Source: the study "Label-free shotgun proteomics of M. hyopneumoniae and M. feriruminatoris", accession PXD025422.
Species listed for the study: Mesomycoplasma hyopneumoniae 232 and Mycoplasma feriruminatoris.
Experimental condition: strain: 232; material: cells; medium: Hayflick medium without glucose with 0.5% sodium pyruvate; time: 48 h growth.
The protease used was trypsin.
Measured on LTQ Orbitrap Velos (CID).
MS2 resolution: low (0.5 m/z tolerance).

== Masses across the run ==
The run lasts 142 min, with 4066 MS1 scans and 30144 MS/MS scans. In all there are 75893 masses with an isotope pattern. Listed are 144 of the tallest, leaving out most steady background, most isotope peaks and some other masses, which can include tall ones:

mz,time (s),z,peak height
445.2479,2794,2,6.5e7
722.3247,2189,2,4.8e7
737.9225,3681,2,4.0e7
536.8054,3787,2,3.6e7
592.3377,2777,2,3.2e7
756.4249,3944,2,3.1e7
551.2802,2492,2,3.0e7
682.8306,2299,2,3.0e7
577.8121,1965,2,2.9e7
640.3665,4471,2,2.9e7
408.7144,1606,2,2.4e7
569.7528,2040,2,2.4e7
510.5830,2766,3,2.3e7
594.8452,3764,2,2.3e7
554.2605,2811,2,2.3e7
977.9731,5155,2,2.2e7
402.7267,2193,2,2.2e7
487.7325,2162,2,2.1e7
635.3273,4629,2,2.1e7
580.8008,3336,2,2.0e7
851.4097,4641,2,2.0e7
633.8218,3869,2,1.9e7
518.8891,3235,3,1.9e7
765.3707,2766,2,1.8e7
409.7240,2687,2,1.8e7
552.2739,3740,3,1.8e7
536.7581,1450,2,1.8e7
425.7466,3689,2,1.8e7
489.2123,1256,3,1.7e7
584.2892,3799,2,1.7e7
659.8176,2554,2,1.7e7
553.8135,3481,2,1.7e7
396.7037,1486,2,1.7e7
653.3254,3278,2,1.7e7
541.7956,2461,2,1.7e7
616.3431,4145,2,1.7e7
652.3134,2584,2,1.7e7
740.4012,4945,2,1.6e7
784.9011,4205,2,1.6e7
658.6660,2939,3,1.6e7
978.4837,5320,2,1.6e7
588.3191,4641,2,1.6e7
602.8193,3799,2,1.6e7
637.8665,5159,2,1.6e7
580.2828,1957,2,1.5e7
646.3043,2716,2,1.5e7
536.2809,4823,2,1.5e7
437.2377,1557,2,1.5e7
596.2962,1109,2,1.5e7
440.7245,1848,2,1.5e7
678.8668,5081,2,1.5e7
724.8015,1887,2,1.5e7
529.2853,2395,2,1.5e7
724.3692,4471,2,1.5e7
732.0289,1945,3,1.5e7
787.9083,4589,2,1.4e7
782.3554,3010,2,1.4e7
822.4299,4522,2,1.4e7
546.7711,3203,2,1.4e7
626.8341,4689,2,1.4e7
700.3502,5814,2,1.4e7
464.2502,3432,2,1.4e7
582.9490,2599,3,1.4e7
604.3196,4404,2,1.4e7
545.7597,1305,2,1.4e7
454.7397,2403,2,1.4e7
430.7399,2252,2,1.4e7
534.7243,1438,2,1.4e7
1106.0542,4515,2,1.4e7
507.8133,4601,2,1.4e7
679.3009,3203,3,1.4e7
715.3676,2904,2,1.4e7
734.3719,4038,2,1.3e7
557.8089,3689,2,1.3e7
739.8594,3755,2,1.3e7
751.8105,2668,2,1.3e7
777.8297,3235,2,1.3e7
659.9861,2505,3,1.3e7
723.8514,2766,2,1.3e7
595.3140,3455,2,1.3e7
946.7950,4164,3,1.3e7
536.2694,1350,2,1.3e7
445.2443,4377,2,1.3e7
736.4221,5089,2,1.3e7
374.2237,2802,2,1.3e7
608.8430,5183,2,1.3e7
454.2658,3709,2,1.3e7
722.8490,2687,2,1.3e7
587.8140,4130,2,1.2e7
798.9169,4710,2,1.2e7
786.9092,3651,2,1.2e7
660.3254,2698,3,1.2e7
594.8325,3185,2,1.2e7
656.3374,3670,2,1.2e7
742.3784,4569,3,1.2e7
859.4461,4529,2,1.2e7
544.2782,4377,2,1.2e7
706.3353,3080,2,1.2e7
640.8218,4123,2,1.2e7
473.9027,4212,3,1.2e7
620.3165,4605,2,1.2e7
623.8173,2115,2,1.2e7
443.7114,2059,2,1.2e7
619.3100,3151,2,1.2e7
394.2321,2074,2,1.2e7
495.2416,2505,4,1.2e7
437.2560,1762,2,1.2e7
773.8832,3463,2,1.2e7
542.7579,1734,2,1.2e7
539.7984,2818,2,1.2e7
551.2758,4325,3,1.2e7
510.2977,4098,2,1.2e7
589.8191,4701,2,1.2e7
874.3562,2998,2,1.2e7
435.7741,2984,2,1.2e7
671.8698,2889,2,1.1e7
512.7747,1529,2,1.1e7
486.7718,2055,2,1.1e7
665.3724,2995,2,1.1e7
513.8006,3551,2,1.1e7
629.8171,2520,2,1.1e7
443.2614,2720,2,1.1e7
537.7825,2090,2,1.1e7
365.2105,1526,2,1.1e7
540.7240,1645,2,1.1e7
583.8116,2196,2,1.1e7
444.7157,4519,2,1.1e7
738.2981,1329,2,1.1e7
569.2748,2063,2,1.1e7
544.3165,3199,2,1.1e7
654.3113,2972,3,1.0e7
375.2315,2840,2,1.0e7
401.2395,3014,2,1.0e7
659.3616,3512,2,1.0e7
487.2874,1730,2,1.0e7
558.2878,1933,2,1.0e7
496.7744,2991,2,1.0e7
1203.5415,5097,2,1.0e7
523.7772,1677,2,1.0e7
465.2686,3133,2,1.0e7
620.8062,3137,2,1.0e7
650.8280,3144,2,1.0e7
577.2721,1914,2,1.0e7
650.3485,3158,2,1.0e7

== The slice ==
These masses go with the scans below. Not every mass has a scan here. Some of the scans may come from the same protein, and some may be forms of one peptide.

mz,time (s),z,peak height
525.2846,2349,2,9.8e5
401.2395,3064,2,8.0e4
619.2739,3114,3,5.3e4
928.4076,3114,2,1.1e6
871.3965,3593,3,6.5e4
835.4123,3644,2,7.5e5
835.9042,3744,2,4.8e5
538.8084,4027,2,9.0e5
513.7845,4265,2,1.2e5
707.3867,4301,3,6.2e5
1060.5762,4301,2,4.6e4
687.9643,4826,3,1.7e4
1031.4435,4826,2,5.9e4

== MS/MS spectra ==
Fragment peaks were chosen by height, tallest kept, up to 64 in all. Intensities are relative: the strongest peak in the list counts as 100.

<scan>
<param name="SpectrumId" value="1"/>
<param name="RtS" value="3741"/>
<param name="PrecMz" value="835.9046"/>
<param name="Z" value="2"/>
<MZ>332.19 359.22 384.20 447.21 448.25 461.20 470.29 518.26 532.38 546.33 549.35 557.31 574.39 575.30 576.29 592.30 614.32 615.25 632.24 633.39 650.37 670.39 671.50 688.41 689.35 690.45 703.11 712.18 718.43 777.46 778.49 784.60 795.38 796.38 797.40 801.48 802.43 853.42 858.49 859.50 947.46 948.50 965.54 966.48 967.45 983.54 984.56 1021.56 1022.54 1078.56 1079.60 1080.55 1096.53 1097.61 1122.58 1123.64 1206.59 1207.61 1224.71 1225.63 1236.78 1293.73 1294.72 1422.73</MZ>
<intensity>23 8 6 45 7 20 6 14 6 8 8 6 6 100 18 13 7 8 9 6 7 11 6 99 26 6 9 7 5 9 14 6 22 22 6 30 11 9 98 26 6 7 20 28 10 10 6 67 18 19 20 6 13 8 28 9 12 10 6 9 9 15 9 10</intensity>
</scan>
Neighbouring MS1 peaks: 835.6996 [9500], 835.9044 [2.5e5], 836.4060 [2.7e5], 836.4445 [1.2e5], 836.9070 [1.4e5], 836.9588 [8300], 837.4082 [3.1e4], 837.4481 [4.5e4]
Matched peaks: 332.19 -> y4, 447.21 -> y5, 448.25 -> y5 iso1, 518.26 -> y6, 532.38 -> b5-NH3, 549.35 -> b5, 557.31 -> y7-H2O, 575.30 -> y7, 576.29 -> y7 iso1, 632.24 -> b6-H2O, 650.37 -> b6, 670.39 -> y8-H2O, 671.50 -> y8-H2O iso1, 688.41 -> y8, 689.35 -> y8 iso1, 795.38 -> b7-H2O, 801.48 -> y9, 802.43 -> y9 iso1, 853.42 -> b8-NH3, 858.49 -> y10, 859.50 -> y10 iso1, 965.54 -> b9-H2O, 966.48 -> b9-NH3, 967.45 -> b9-NH3 iso1, 983.54 -> b9, 984.56 -> b9 iso1, 1021.56 -> y11, 1022.54 -> y11 iso1, 1078.56 -> b10-H2O, 1079.60 -> b10-NH3, 1080.55 -> b10-NH3 iso1, 1096.53 -> b10, 1097.61 -> b10 iso1, 1122.58 -> y12, 1123.64 -> y12 iso1, 1206.59 -> b12-H2O, 1224.71 -> b12, 1236.78 -> y13, 1293.73 -> y14, 1294.72 -> y14 iso1, 1422.73 -> y15
Putative IDs:
#1 FTEGNTYGIIGAN(+0.98)GAGK [95%]

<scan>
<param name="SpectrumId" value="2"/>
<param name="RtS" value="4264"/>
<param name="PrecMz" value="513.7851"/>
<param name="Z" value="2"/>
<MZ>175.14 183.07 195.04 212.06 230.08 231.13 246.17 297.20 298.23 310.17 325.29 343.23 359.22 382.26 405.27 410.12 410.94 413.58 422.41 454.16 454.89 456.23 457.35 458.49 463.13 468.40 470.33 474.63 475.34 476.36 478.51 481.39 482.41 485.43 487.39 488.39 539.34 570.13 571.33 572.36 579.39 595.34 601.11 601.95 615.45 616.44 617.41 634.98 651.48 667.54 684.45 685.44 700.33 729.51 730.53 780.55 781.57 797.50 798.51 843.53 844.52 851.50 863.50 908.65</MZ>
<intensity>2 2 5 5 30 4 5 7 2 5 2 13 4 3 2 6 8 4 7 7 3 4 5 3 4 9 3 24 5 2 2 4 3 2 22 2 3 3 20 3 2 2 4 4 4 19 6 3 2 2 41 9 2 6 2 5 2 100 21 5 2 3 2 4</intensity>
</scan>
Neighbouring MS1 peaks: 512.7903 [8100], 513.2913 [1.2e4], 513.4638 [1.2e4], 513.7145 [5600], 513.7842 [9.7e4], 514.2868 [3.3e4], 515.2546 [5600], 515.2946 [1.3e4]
Matched peaks: 212.06 -> b2-H2O, 230.08 -> b2, 310.17 -> y2, 325.29 -> b3-H2O, 343.23 -> b3, 456.23 -> b4, 457.35 -> y3, 571.33 -> y4, 572.36 -> y4 iso1, 684.45 -> y5, 685.44 -> y5 iso1, 700.33 -> b6-NH3, 797.50 -> y6, 798.51 -> y6 iso1, 863.50 -> b7-NH3
Putative IDs:
#1 TQLLNFYK [99%]

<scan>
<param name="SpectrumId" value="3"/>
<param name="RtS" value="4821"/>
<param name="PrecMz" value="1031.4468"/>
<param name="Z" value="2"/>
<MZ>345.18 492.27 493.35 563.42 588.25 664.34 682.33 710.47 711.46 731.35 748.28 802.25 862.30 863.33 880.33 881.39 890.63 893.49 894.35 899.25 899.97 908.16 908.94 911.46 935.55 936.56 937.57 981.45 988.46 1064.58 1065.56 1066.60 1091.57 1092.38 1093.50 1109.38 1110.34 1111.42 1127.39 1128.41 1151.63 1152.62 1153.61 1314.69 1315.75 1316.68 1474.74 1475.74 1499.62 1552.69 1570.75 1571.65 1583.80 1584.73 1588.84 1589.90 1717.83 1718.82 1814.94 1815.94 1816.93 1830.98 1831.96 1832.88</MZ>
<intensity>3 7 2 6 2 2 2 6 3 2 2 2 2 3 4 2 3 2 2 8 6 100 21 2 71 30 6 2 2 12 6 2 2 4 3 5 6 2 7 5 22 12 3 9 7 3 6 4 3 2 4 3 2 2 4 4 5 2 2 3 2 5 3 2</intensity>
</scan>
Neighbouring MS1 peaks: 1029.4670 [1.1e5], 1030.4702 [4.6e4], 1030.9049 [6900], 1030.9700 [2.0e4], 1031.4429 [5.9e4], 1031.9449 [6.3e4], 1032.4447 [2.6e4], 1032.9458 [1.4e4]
Matched peaks: 492.27 -> y4, 493.35 -> y4 iso1, 563.42 -> y5, 588.25 -> b5, 710.47 -> y6, 711.46 -> y6 iso1, 731.35 -> b6-NH3, 748.28 -> b6, 894.35 -> b7-NH3, 908.16 -> y15²⁺, 911.46 -> b7, 935.55 -> y8, 936.56 -> y8 iso1, 981.45 -> b8-NH3, 1064.58 -> y9, 1065.56 -> y9 iso1, 1109.38 -> b9-H2O, 1110.34 -> b9-NH3, 1111.42 -> b9-NH3 iso1, 1127.39 -> b9, 1128.41 -> b9 iso1, 1151.63 -> y10, 1152.62 -> y10 iso1, 1314.69 -> y11, 1315.75 -> y11 iso1, 1474.74 -> y12, 1475.74 -> y12 iso1, 1499.62 -> b12, 1552.69 -> b13-H2O, 1588.84 -> y13, 1589.90 -> y13 iso1, 1814.94 -> y15
Putative IDs:
#1 SC(+57.02)PENC(+57.02)YSEPQFAFIGR [99%]

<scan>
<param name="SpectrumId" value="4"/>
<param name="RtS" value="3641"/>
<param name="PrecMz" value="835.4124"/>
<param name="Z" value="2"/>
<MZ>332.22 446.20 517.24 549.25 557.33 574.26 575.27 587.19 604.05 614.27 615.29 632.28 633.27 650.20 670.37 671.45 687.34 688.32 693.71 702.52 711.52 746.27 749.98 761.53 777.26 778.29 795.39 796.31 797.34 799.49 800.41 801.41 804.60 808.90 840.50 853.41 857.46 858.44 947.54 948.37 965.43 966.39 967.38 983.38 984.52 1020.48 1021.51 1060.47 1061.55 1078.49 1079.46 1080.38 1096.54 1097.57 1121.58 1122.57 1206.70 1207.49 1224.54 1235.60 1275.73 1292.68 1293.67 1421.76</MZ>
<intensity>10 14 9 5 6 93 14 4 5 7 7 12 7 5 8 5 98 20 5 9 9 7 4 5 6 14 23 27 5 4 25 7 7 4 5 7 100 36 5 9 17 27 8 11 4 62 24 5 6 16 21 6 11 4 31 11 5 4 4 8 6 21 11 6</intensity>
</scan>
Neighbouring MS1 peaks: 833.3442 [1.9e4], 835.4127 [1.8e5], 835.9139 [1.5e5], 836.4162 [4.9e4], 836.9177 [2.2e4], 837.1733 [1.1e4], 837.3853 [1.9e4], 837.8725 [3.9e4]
Relative to scan 1, the neutral mass is about 0.98 Da lighter. Recurring here: that scan's b5, b6, b9, b10, b12 and y4.
Matched peaks: 332.22 -> y4, 446.20 -> y5, 517.24 -> y6, 549.25 -> b5, 557.33 -> y7-NH3, 574.26 -> y7, 575.27 -> y7 iso1, 632.28 -> b6-H2O, 650.20 -> b6, 670.37 -> y8-NH3, 687.34 -> y8, 688.32 -> y8 iso1, 702.52 -> y15-H2O²⁺, 711.52 -> y15²⁺, 795.39 -> b7-H2O, 796.31 -> b7-NH3, 797.34 -> b7-NH3 iso1, 800.41 -> y9, 801.41 -> y9 iso1, 840.50 -> y10-NH3, 853.41 -> b8-NH3, 857.46 -> y10, 858.44 -> y10 iso1, 965.43 -> b9-H2O, 966.39 -> b9-NH3, 967.38 -> b9-NH3 iso1, 983.38 -> b9, 984.52 -> b9 iso1, 1020.48 -> y11, 1021.51 -> y11 iso1, 1078.49 -> b10-H2O, 1079.46 -> b10-NH3, 1080.38 -> b10-NH3 iso1, 1096.54 -> b10, 1097.57 -> b10 iso1, 1121.58 -> y12, 1122.57 -> y12 iso1, 1224.54 -> b12, 1235.60 -> y13, 1292.68 -> y14, 1293.67 -> y14 iso1, 1421.76 -> y15
Putative IDs:
#1 FTEGNTYGIIGANGAGK [99%]

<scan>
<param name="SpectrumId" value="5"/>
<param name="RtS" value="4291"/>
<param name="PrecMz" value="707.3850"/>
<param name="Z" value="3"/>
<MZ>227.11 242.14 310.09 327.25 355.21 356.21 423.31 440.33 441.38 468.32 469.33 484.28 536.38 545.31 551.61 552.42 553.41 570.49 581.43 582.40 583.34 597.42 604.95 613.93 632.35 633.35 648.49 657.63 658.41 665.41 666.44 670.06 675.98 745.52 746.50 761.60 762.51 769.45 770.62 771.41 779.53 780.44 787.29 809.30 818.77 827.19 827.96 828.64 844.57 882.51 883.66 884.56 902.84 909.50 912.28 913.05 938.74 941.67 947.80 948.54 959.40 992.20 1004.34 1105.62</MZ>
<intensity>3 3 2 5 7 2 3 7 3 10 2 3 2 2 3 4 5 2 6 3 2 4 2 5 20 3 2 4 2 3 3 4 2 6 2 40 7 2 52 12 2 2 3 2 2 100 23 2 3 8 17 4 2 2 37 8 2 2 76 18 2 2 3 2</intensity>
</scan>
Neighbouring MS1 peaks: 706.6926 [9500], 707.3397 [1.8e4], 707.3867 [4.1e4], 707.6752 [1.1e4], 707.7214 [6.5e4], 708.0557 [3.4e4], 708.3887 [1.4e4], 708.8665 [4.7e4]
Matched peaks: 227.11 -> b2, 327.25 -> a4, 355.21 -> b4, 356.21 -> b4 iso1, 440.33 -> a5, 468.32 -> b5, 469.33 -> b5 iso1, 545.31 -> y4, 553.41 -> a6, 581.43 -> b6, 613.93 -> y11²⁺, 632.35 -> y5, 633.35 -> y5 iso1, 761.60 -> y14-H2O²⁺, 770.62 -> y14²⁺, 827.19 -> y15²⁺, 882.51 -> y7, 883.66 -> y16²⁺, 912.28 -> y17²⁺, 947.80 -> y18²⁺
Putative IDs:
#1 ILAGLIEPSSGSIHISQNQR [99%]

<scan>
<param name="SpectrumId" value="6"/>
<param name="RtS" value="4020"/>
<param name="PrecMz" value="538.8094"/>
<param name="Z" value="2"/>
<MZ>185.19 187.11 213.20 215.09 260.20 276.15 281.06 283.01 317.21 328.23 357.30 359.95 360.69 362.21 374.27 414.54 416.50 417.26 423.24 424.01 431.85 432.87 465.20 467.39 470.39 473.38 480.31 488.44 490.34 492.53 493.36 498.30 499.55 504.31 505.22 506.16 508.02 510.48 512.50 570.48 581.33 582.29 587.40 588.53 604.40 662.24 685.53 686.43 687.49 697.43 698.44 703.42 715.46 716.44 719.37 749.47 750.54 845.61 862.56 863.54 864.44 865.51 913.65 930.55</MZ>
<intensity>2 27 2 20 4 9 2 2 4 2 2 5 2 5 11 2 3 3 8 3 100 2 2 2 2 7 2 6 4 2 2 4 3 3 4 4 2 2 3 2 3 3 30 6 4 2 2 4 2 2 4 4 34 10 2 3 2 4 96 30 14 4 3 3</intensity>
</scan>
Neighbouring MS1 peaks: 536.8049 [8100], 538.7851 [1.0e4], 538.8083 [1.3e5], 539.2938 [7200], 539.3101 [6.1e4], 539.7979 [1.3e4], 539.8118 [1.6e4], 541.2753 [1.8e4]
Matched peaks: 187.11 -> a2, 215.09 -> b2, 260.20 -> y2, 357.30 -> y3-NH3, 362.21 -> b3, 374.27 -> y3, 431.85 -> y7²⁺, 488.44 -> y8²⁺, 490.34 -> b4, 587.40 -> y5, 588.53 -> y5 iso1, 604.40 -> b5, 686.43 -> b6-NH3, 687.49 -> b6-NH3 iso1, 698.44 -> y6-NH3, 703.42 -> b6, 715.46 -> y6, 716.44 -> y6 iso1, 862.56 -> y7, 863.54 -> y7 iso1, 930.55 -> b8
Putative IDs:
#1 TLFQNVNLK [99%]

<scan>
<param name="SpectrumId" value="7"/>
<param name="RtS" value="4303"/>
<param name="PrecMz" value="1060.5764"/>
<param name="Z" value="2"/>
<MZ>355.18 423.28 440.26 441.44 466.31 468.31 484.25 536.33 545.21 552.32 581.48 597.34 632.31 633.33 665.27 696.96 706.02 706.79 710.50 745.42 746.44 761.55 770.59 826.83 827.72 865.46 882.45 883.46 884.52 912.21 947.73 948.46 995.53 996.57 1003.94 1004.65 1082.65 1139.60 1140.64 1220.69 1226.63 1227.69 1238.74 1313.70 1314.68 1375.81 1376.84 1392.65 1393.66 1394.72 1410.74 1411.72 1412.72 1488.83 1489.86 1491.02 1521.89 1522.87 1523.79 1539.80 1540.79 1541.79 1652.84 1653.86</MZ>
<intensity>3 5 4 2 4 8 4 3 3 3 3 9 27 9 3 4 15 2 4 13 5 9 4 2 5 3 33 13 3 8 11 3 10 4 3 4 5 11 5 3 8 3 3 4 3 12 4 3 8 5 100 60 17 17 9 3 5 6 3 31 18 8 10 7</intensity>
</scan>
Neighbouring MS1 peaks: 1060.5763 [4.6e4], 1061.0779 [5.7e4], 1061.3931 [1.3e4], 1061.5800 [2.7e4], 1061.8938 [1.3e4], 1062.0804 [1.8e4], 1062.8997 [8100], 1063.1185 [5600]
The same neutral mass as scan 5, at another charge and at about the same time. The peaks in common include that scan's b6, y4, y5, y7, y14²⁺, y15²⁺, y17²⁺ and y18²⁺.
Matched peaks: 355.18 -> b4, 440.26 -> a5, 468.31 -> b5, 545.21 -> y4, 581.48 -> b6, 632.31 -> y5, 633.33 -> y5 iso1, 706.02 -> y13²⁺, 710.50 -> b7, 745.42 -> y6, 746.44 -> y6 iso1, 761.55 -> y14-H2O²⁺, 770.59 -> y14²⁺, 826.83 -> y15²⁺, 865.46 -> y7-NH3, 882.45 -> y7, 883.46 -> y7 iso1, 912.21 -> y17²⁺, 947.73 -> y18²⁺, 995.53 -> y8, 996.57 -> y8 iso1, 1003.94 -> y19²⁺, 1082.65 -> y9, 1139.60 -> y10, 1140.64 -> y10 iso1, 1220.69 -> b13-H2O, 1226.63 -> y11, 1227.69 -> y11 iso1, 1238.74 -> b13, 1313.70 -> y12, 1314.68 -> y12 iso1, 1375.81 -> b14, 1376.84 -> b14 iso1, 1392.65 -> y13-H2O, 1393.66 -> y13-NH3, 1394.72 -> y13-NH3 iso1, 1410.74 -> y13, 1411.72 -> y13 iso1, 1488.83 -> b15, 1489.86 -> b15 iso1, 1521.89 -> y14-H2O, 1539.80 -> y14, 1540.79 -> y14 iso1, 1652.84 -> y15, 1653.86 -> y15 iso1
Putative IDs:
#1 ILAGLIEPSSGSIHISQNQR [99%]

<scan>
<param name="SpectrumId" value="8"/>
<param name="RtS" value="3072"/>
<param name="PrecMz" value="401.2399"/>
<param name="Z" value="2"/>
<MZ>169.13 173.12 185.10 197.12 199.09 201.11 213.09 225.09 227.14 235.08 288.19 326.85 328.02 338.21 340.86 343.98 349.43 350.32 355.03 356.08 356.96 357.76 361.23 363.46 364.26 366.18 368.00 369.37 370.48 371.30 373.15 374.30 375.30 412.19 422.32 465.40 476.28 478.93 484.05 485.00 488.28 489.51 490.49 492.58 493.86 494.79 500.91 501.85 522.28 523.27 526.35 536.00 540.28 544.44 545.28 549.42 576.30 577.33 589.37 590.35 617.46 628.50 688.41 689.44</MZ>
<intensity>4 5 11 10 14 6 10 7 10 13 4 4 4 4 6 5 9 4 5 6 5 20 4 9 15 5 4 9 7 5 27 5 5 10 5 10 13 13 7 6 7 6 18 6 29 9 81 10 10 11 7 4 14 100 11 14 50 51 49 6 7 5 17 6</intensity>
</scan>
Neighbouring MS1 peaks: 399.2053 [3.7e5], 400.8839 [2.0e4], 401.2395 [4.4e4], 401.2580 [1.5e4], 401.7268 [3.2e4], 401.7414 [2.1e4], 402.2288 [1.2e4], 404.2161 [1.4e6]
Matched peaks: no assignments
Putative IDs: none found

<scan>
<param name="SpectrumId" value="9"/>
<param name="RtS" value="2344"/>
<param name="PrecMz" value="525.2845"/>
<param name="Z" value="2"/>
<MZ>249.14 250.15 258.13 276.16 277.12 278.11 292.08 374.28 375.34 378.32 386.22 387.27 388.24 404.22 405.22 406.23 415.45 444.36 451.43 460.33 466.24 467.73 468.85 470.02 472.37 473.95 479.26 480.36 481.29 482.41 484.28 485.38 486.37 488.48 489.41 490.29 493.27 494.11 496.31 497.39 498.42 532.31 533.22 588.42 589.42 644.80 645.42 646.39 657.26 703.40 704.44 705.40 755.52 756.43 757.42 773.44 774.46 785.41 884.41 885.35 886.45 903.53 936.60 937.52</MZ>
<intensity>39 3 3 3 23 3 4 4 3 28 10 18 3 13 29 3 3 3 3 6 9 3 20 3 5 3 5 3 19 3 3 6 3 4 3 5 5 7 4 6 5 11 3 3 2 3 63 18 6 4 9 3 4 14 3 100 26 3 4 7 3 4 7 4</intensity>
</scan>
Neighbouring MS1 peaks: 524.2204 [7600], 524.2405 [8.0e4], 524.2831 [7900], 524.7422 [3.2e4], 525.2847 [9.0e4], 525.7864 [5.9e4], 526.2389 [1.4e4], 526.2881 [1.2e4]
Matched peaks: 249.14 -> a2, 276.16 -> y2, 277.12 -> b2, 378.32 -> y6-H2O²⁺, 386.22 -> y3-H2O, 387.27 -> b3-H2O or y6²⁺, 404.22 -> y3, 405.22 -> b3, 406.23 -> b3 iso1, 468.85 -> y7²⁺, 490.29 -> a4, 532.31 -> y4, 533.22 -> y4 iso1, 645.42 -> y5, 646.39 -> b5, 755.52 -> y6-H2O, 756.43 -> b6-H2O or y6-NH3, 773.44 -> y6, 774.46 -> b6, 903.53 -> b7, 936.60 -> y7, 937.52 -> y7 iso1
Putative IDs:
#1 LYQIQQEK [99%]

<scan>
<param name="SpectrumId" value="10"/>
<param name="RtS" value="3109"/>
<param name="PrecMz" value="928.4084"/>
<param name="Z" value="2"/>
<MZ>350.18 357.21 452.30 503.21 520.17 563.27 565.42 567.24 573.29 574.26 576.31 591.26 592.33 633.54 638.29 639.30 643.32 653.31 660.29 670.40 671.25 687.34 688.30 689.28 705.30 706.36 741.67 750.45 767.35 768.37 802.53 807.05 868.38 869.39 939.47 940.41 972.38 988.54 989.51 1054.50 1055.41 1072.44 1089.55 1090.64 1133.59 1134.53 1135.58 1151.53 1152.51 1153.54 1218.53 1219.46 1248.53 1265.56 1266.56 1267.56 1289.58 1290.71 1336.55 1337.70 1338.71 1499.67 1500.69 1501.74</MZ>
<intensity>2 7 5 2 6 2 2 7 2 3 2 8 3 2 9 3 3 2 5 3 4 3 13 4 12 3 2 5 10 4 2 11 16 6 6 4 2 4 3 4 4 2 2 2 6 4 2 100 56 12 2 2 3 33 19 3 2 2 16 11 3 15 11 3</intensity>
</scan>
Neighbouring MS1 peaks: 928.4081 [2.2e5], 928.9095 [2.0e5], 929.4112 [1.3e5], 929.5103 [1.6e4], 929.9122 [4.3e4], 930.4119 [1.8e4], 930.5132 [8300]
Matched peaks: 357.21 -> b3, 452.30 -> y3, 503.21 -> b4-NH3, 520.17 -> b4, 567.24 -> y4, 573.29 -> b5-H2O, 574.26 -> b5-NH3, 591.26 -> b5, 592.33 -> b5 iso1, 638.29 -> y5, 639.30 -> y5 iso1, 687.34 -> b6-H2O, 688.30 -> b6-NH3, 689.28 -> b6-NH3 iso1, 705.30 -> b6, 706.36 -> b6 iso1, 767.35 -> y6, 768.37 -> y6 iso1, 807.05 -> y14²⁺, 868.38 -> y7, 869.39 -> y7 iso1, 939.47 -> y8, 940.41 -> y8 iso1, 988.54 -> b9, 989.51 -> b9 iso1, 1054.50 -> y9, 1055.41 -> y9 iso1, 1072.44 -> b10-NH3, 1089.55 -> b10, 1090.64 -> b10 iso1, 1133.59 -> y10-H2O, 1151.53 -> y10, 1152.51 -> y10 iso1, 1218.53 -> b11, 1219.46 -> b11 iso1, 1248.53 -> y11-NH3, 1265.56 -> y11, 1266.56 -> y11 iso1, 1289.58 -> b12, 1290.71 -> b12 iso1, 1336.55 -> y12, 1337.70 -> y12 iso1, 1499.67 -> y13, 1500.69 -> y13 iso1
Putative IDs:
#1 DQIYANPDATEADYNR [99%]

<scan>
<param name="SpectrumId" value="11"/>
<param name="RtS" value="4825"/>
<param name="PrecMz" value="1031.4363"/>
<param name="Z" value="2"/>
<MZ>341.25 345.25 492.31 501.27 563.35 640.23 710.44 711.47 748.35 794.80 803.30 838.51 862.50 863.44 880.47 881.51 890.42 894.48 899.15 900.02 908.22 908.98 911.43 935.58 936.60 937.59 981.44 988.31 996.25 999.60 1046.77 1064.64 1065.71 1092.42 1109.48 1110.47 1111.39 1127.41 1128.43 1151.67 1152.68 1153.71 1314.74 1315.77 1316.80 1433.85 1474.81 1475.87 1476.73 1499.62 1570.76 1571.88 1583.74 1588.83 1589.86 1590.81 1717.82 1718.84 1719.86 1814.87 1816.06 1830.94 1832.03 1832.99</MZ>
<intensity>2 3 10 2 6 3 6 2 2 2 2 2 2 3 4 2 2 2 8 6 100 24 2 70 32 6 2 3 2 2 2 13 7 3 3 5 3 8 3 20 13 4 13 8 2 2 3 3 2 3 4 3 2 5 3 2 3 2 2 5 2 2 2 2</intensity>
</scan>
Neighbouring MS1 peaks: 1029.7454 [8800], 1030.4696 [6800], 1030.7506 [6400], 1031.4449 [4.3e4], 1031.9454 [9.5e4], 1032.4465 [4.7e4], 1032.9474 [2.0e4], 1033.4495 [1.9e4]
The same precursor as scan 3 and at about the same time. The peaks in common include that scan's y8, y9, y10, y11, y12, y13, y15 and y15²⁺.
Matched peaks: 492.31 -> y4, 563.35 -> y5, 710.44 -> y6, 711.47 -> y6 iso1, 748.35 -> b6, 838.51 -> y7, 894.48 -> b7-NH3, 899.15 -> y15-H2O²⁺, 908.22 -> y15²⁺, 935.58 -> y8, 936.60 -> y8 iso1, 1064.64 -> y9, 1065.71 -> y9 iso1, 1109.48 -> b9-H2O, 1110.47 -> b9-NH3, 1111.39 -> b9-NH3 iso1, 1127.41 -> b9, 1128.43 -> b9 iso1, 1151.67 -> y10, 1152.68 -> y10 iso1, 1314.74 -> y11, 1315.77 -> y11 iso1, 1474.81 -> y12, 1475.87 -> y12 iso1, 1499.62 -> b12, 1588.83 -> y13, 1589.86 -> y13 iso1, 1814.87 -> y15, 1816.06 -> y15 iso1, 1830.94 -> b15, 1832.03 -> b15 iso1
Putative IDs:
#1 SC(+57.02)PENC(+57.02)YSEPQFAFIGR [90%]

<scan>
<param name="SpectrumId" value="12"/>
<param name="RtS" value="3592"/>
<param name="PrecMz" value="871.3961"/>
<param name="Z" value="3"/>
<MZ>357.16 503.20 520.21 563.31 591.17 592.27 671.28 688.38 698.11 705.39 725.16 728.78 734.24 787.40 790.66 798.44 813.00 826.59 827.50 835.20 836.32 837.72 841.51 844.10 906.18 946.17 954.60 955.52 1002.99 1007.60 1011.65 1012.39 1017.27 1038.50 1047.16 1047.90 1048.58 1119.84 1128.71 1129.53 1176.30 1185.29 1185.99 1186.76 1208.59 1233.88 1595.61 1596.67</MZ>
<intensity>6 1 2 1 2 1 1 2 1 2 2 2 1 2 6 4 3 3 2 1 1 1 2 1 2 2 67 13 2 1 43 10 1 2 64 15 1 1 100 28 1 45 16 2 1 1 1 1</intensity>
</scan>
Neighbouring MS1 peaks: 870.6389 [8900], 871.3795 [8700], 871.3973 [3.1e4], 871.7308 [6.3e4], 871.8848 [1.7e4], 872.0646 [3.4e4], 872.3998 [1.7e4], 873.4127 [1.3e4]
Against scan 10, the neutral mass is about 756.36 Da heavier. Shared peaks include scan 10's b3, b5 and b6. Moved by the same mass, divided by the ion's charge: scan 10's y14²⁺ to 1185.29 (y21²⁺ here).
Matched peaks: 357.16 -> b3, 591.17 -> b5, 688.38 -> b6-NH3, 705.39 -> b6, 790.66 -> y21³⁺, 813.00 -> y14²⁺, 841.51 -> b15²⁺, 906.18 -> y16²⁺, 954.60 -> y17²⁺, 1011.65 -> y18²⁺, 1047.16 -> y19²⁺, 1047.90 -> b19²⁺, 1128.71 -> y20²⁺, 1185.29 -> y21²⁺
Putative IDs:
#1 DQIYANPDATEADYNRAGELEEK [99%]

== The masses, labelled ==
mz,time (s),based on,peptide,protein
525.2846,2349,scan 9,LYQIQQEK,mhp171
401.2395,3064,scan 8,unknown,-
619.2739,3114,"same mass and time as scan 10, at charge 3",DQIYANPDATEADYNR,mhp171
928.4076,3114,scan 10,DQIYANPDATEADYNR,mhp171
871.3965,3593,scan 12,DQIYANPDATEADYNRAGELEEK,mhp171
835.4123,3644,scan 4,FTEGNTYGIIGANGAGK,mhp171
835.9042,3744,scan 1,FTEGNTYGIIGAN(+0.98)GAGK,mhp171
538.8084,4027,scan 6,TLFQNVNLK,mhp171
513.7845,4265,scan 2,TQLLNFYK,engB
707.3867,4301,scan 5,ILAGLIEPSSGSIHISQNQR,mhp171
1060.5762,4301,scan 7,ILAGLIEPSSGSIHISQNQR,mhp171
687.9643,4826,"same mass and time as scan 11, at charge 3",SC(+57.02)PENC(+57.02)YSEPQFAFIGR,engB
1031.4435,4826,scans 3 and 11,SC(+57.02)PENC(+57.02)YSEPQFAFIGR,engB

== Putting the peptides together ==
- Scans 1, 4, 5, 6, 7, 9, 10 and 12: 6 peptides of ABC transporter ATP binding protein (mhp171, Q601N1, Mesomycoplasma hyopneumoniae). These scans cover residues 15-40, 46-65 and 92-122 of its 538 residues.
- Scans 2, 3 and 11: 2 peptides of Probable GTP-binding protein EngB (engB, Q600K7, Mesomycoplasma hyopneumoniae). These scans cover residues 29-45 and 72-79 of its 198 residues.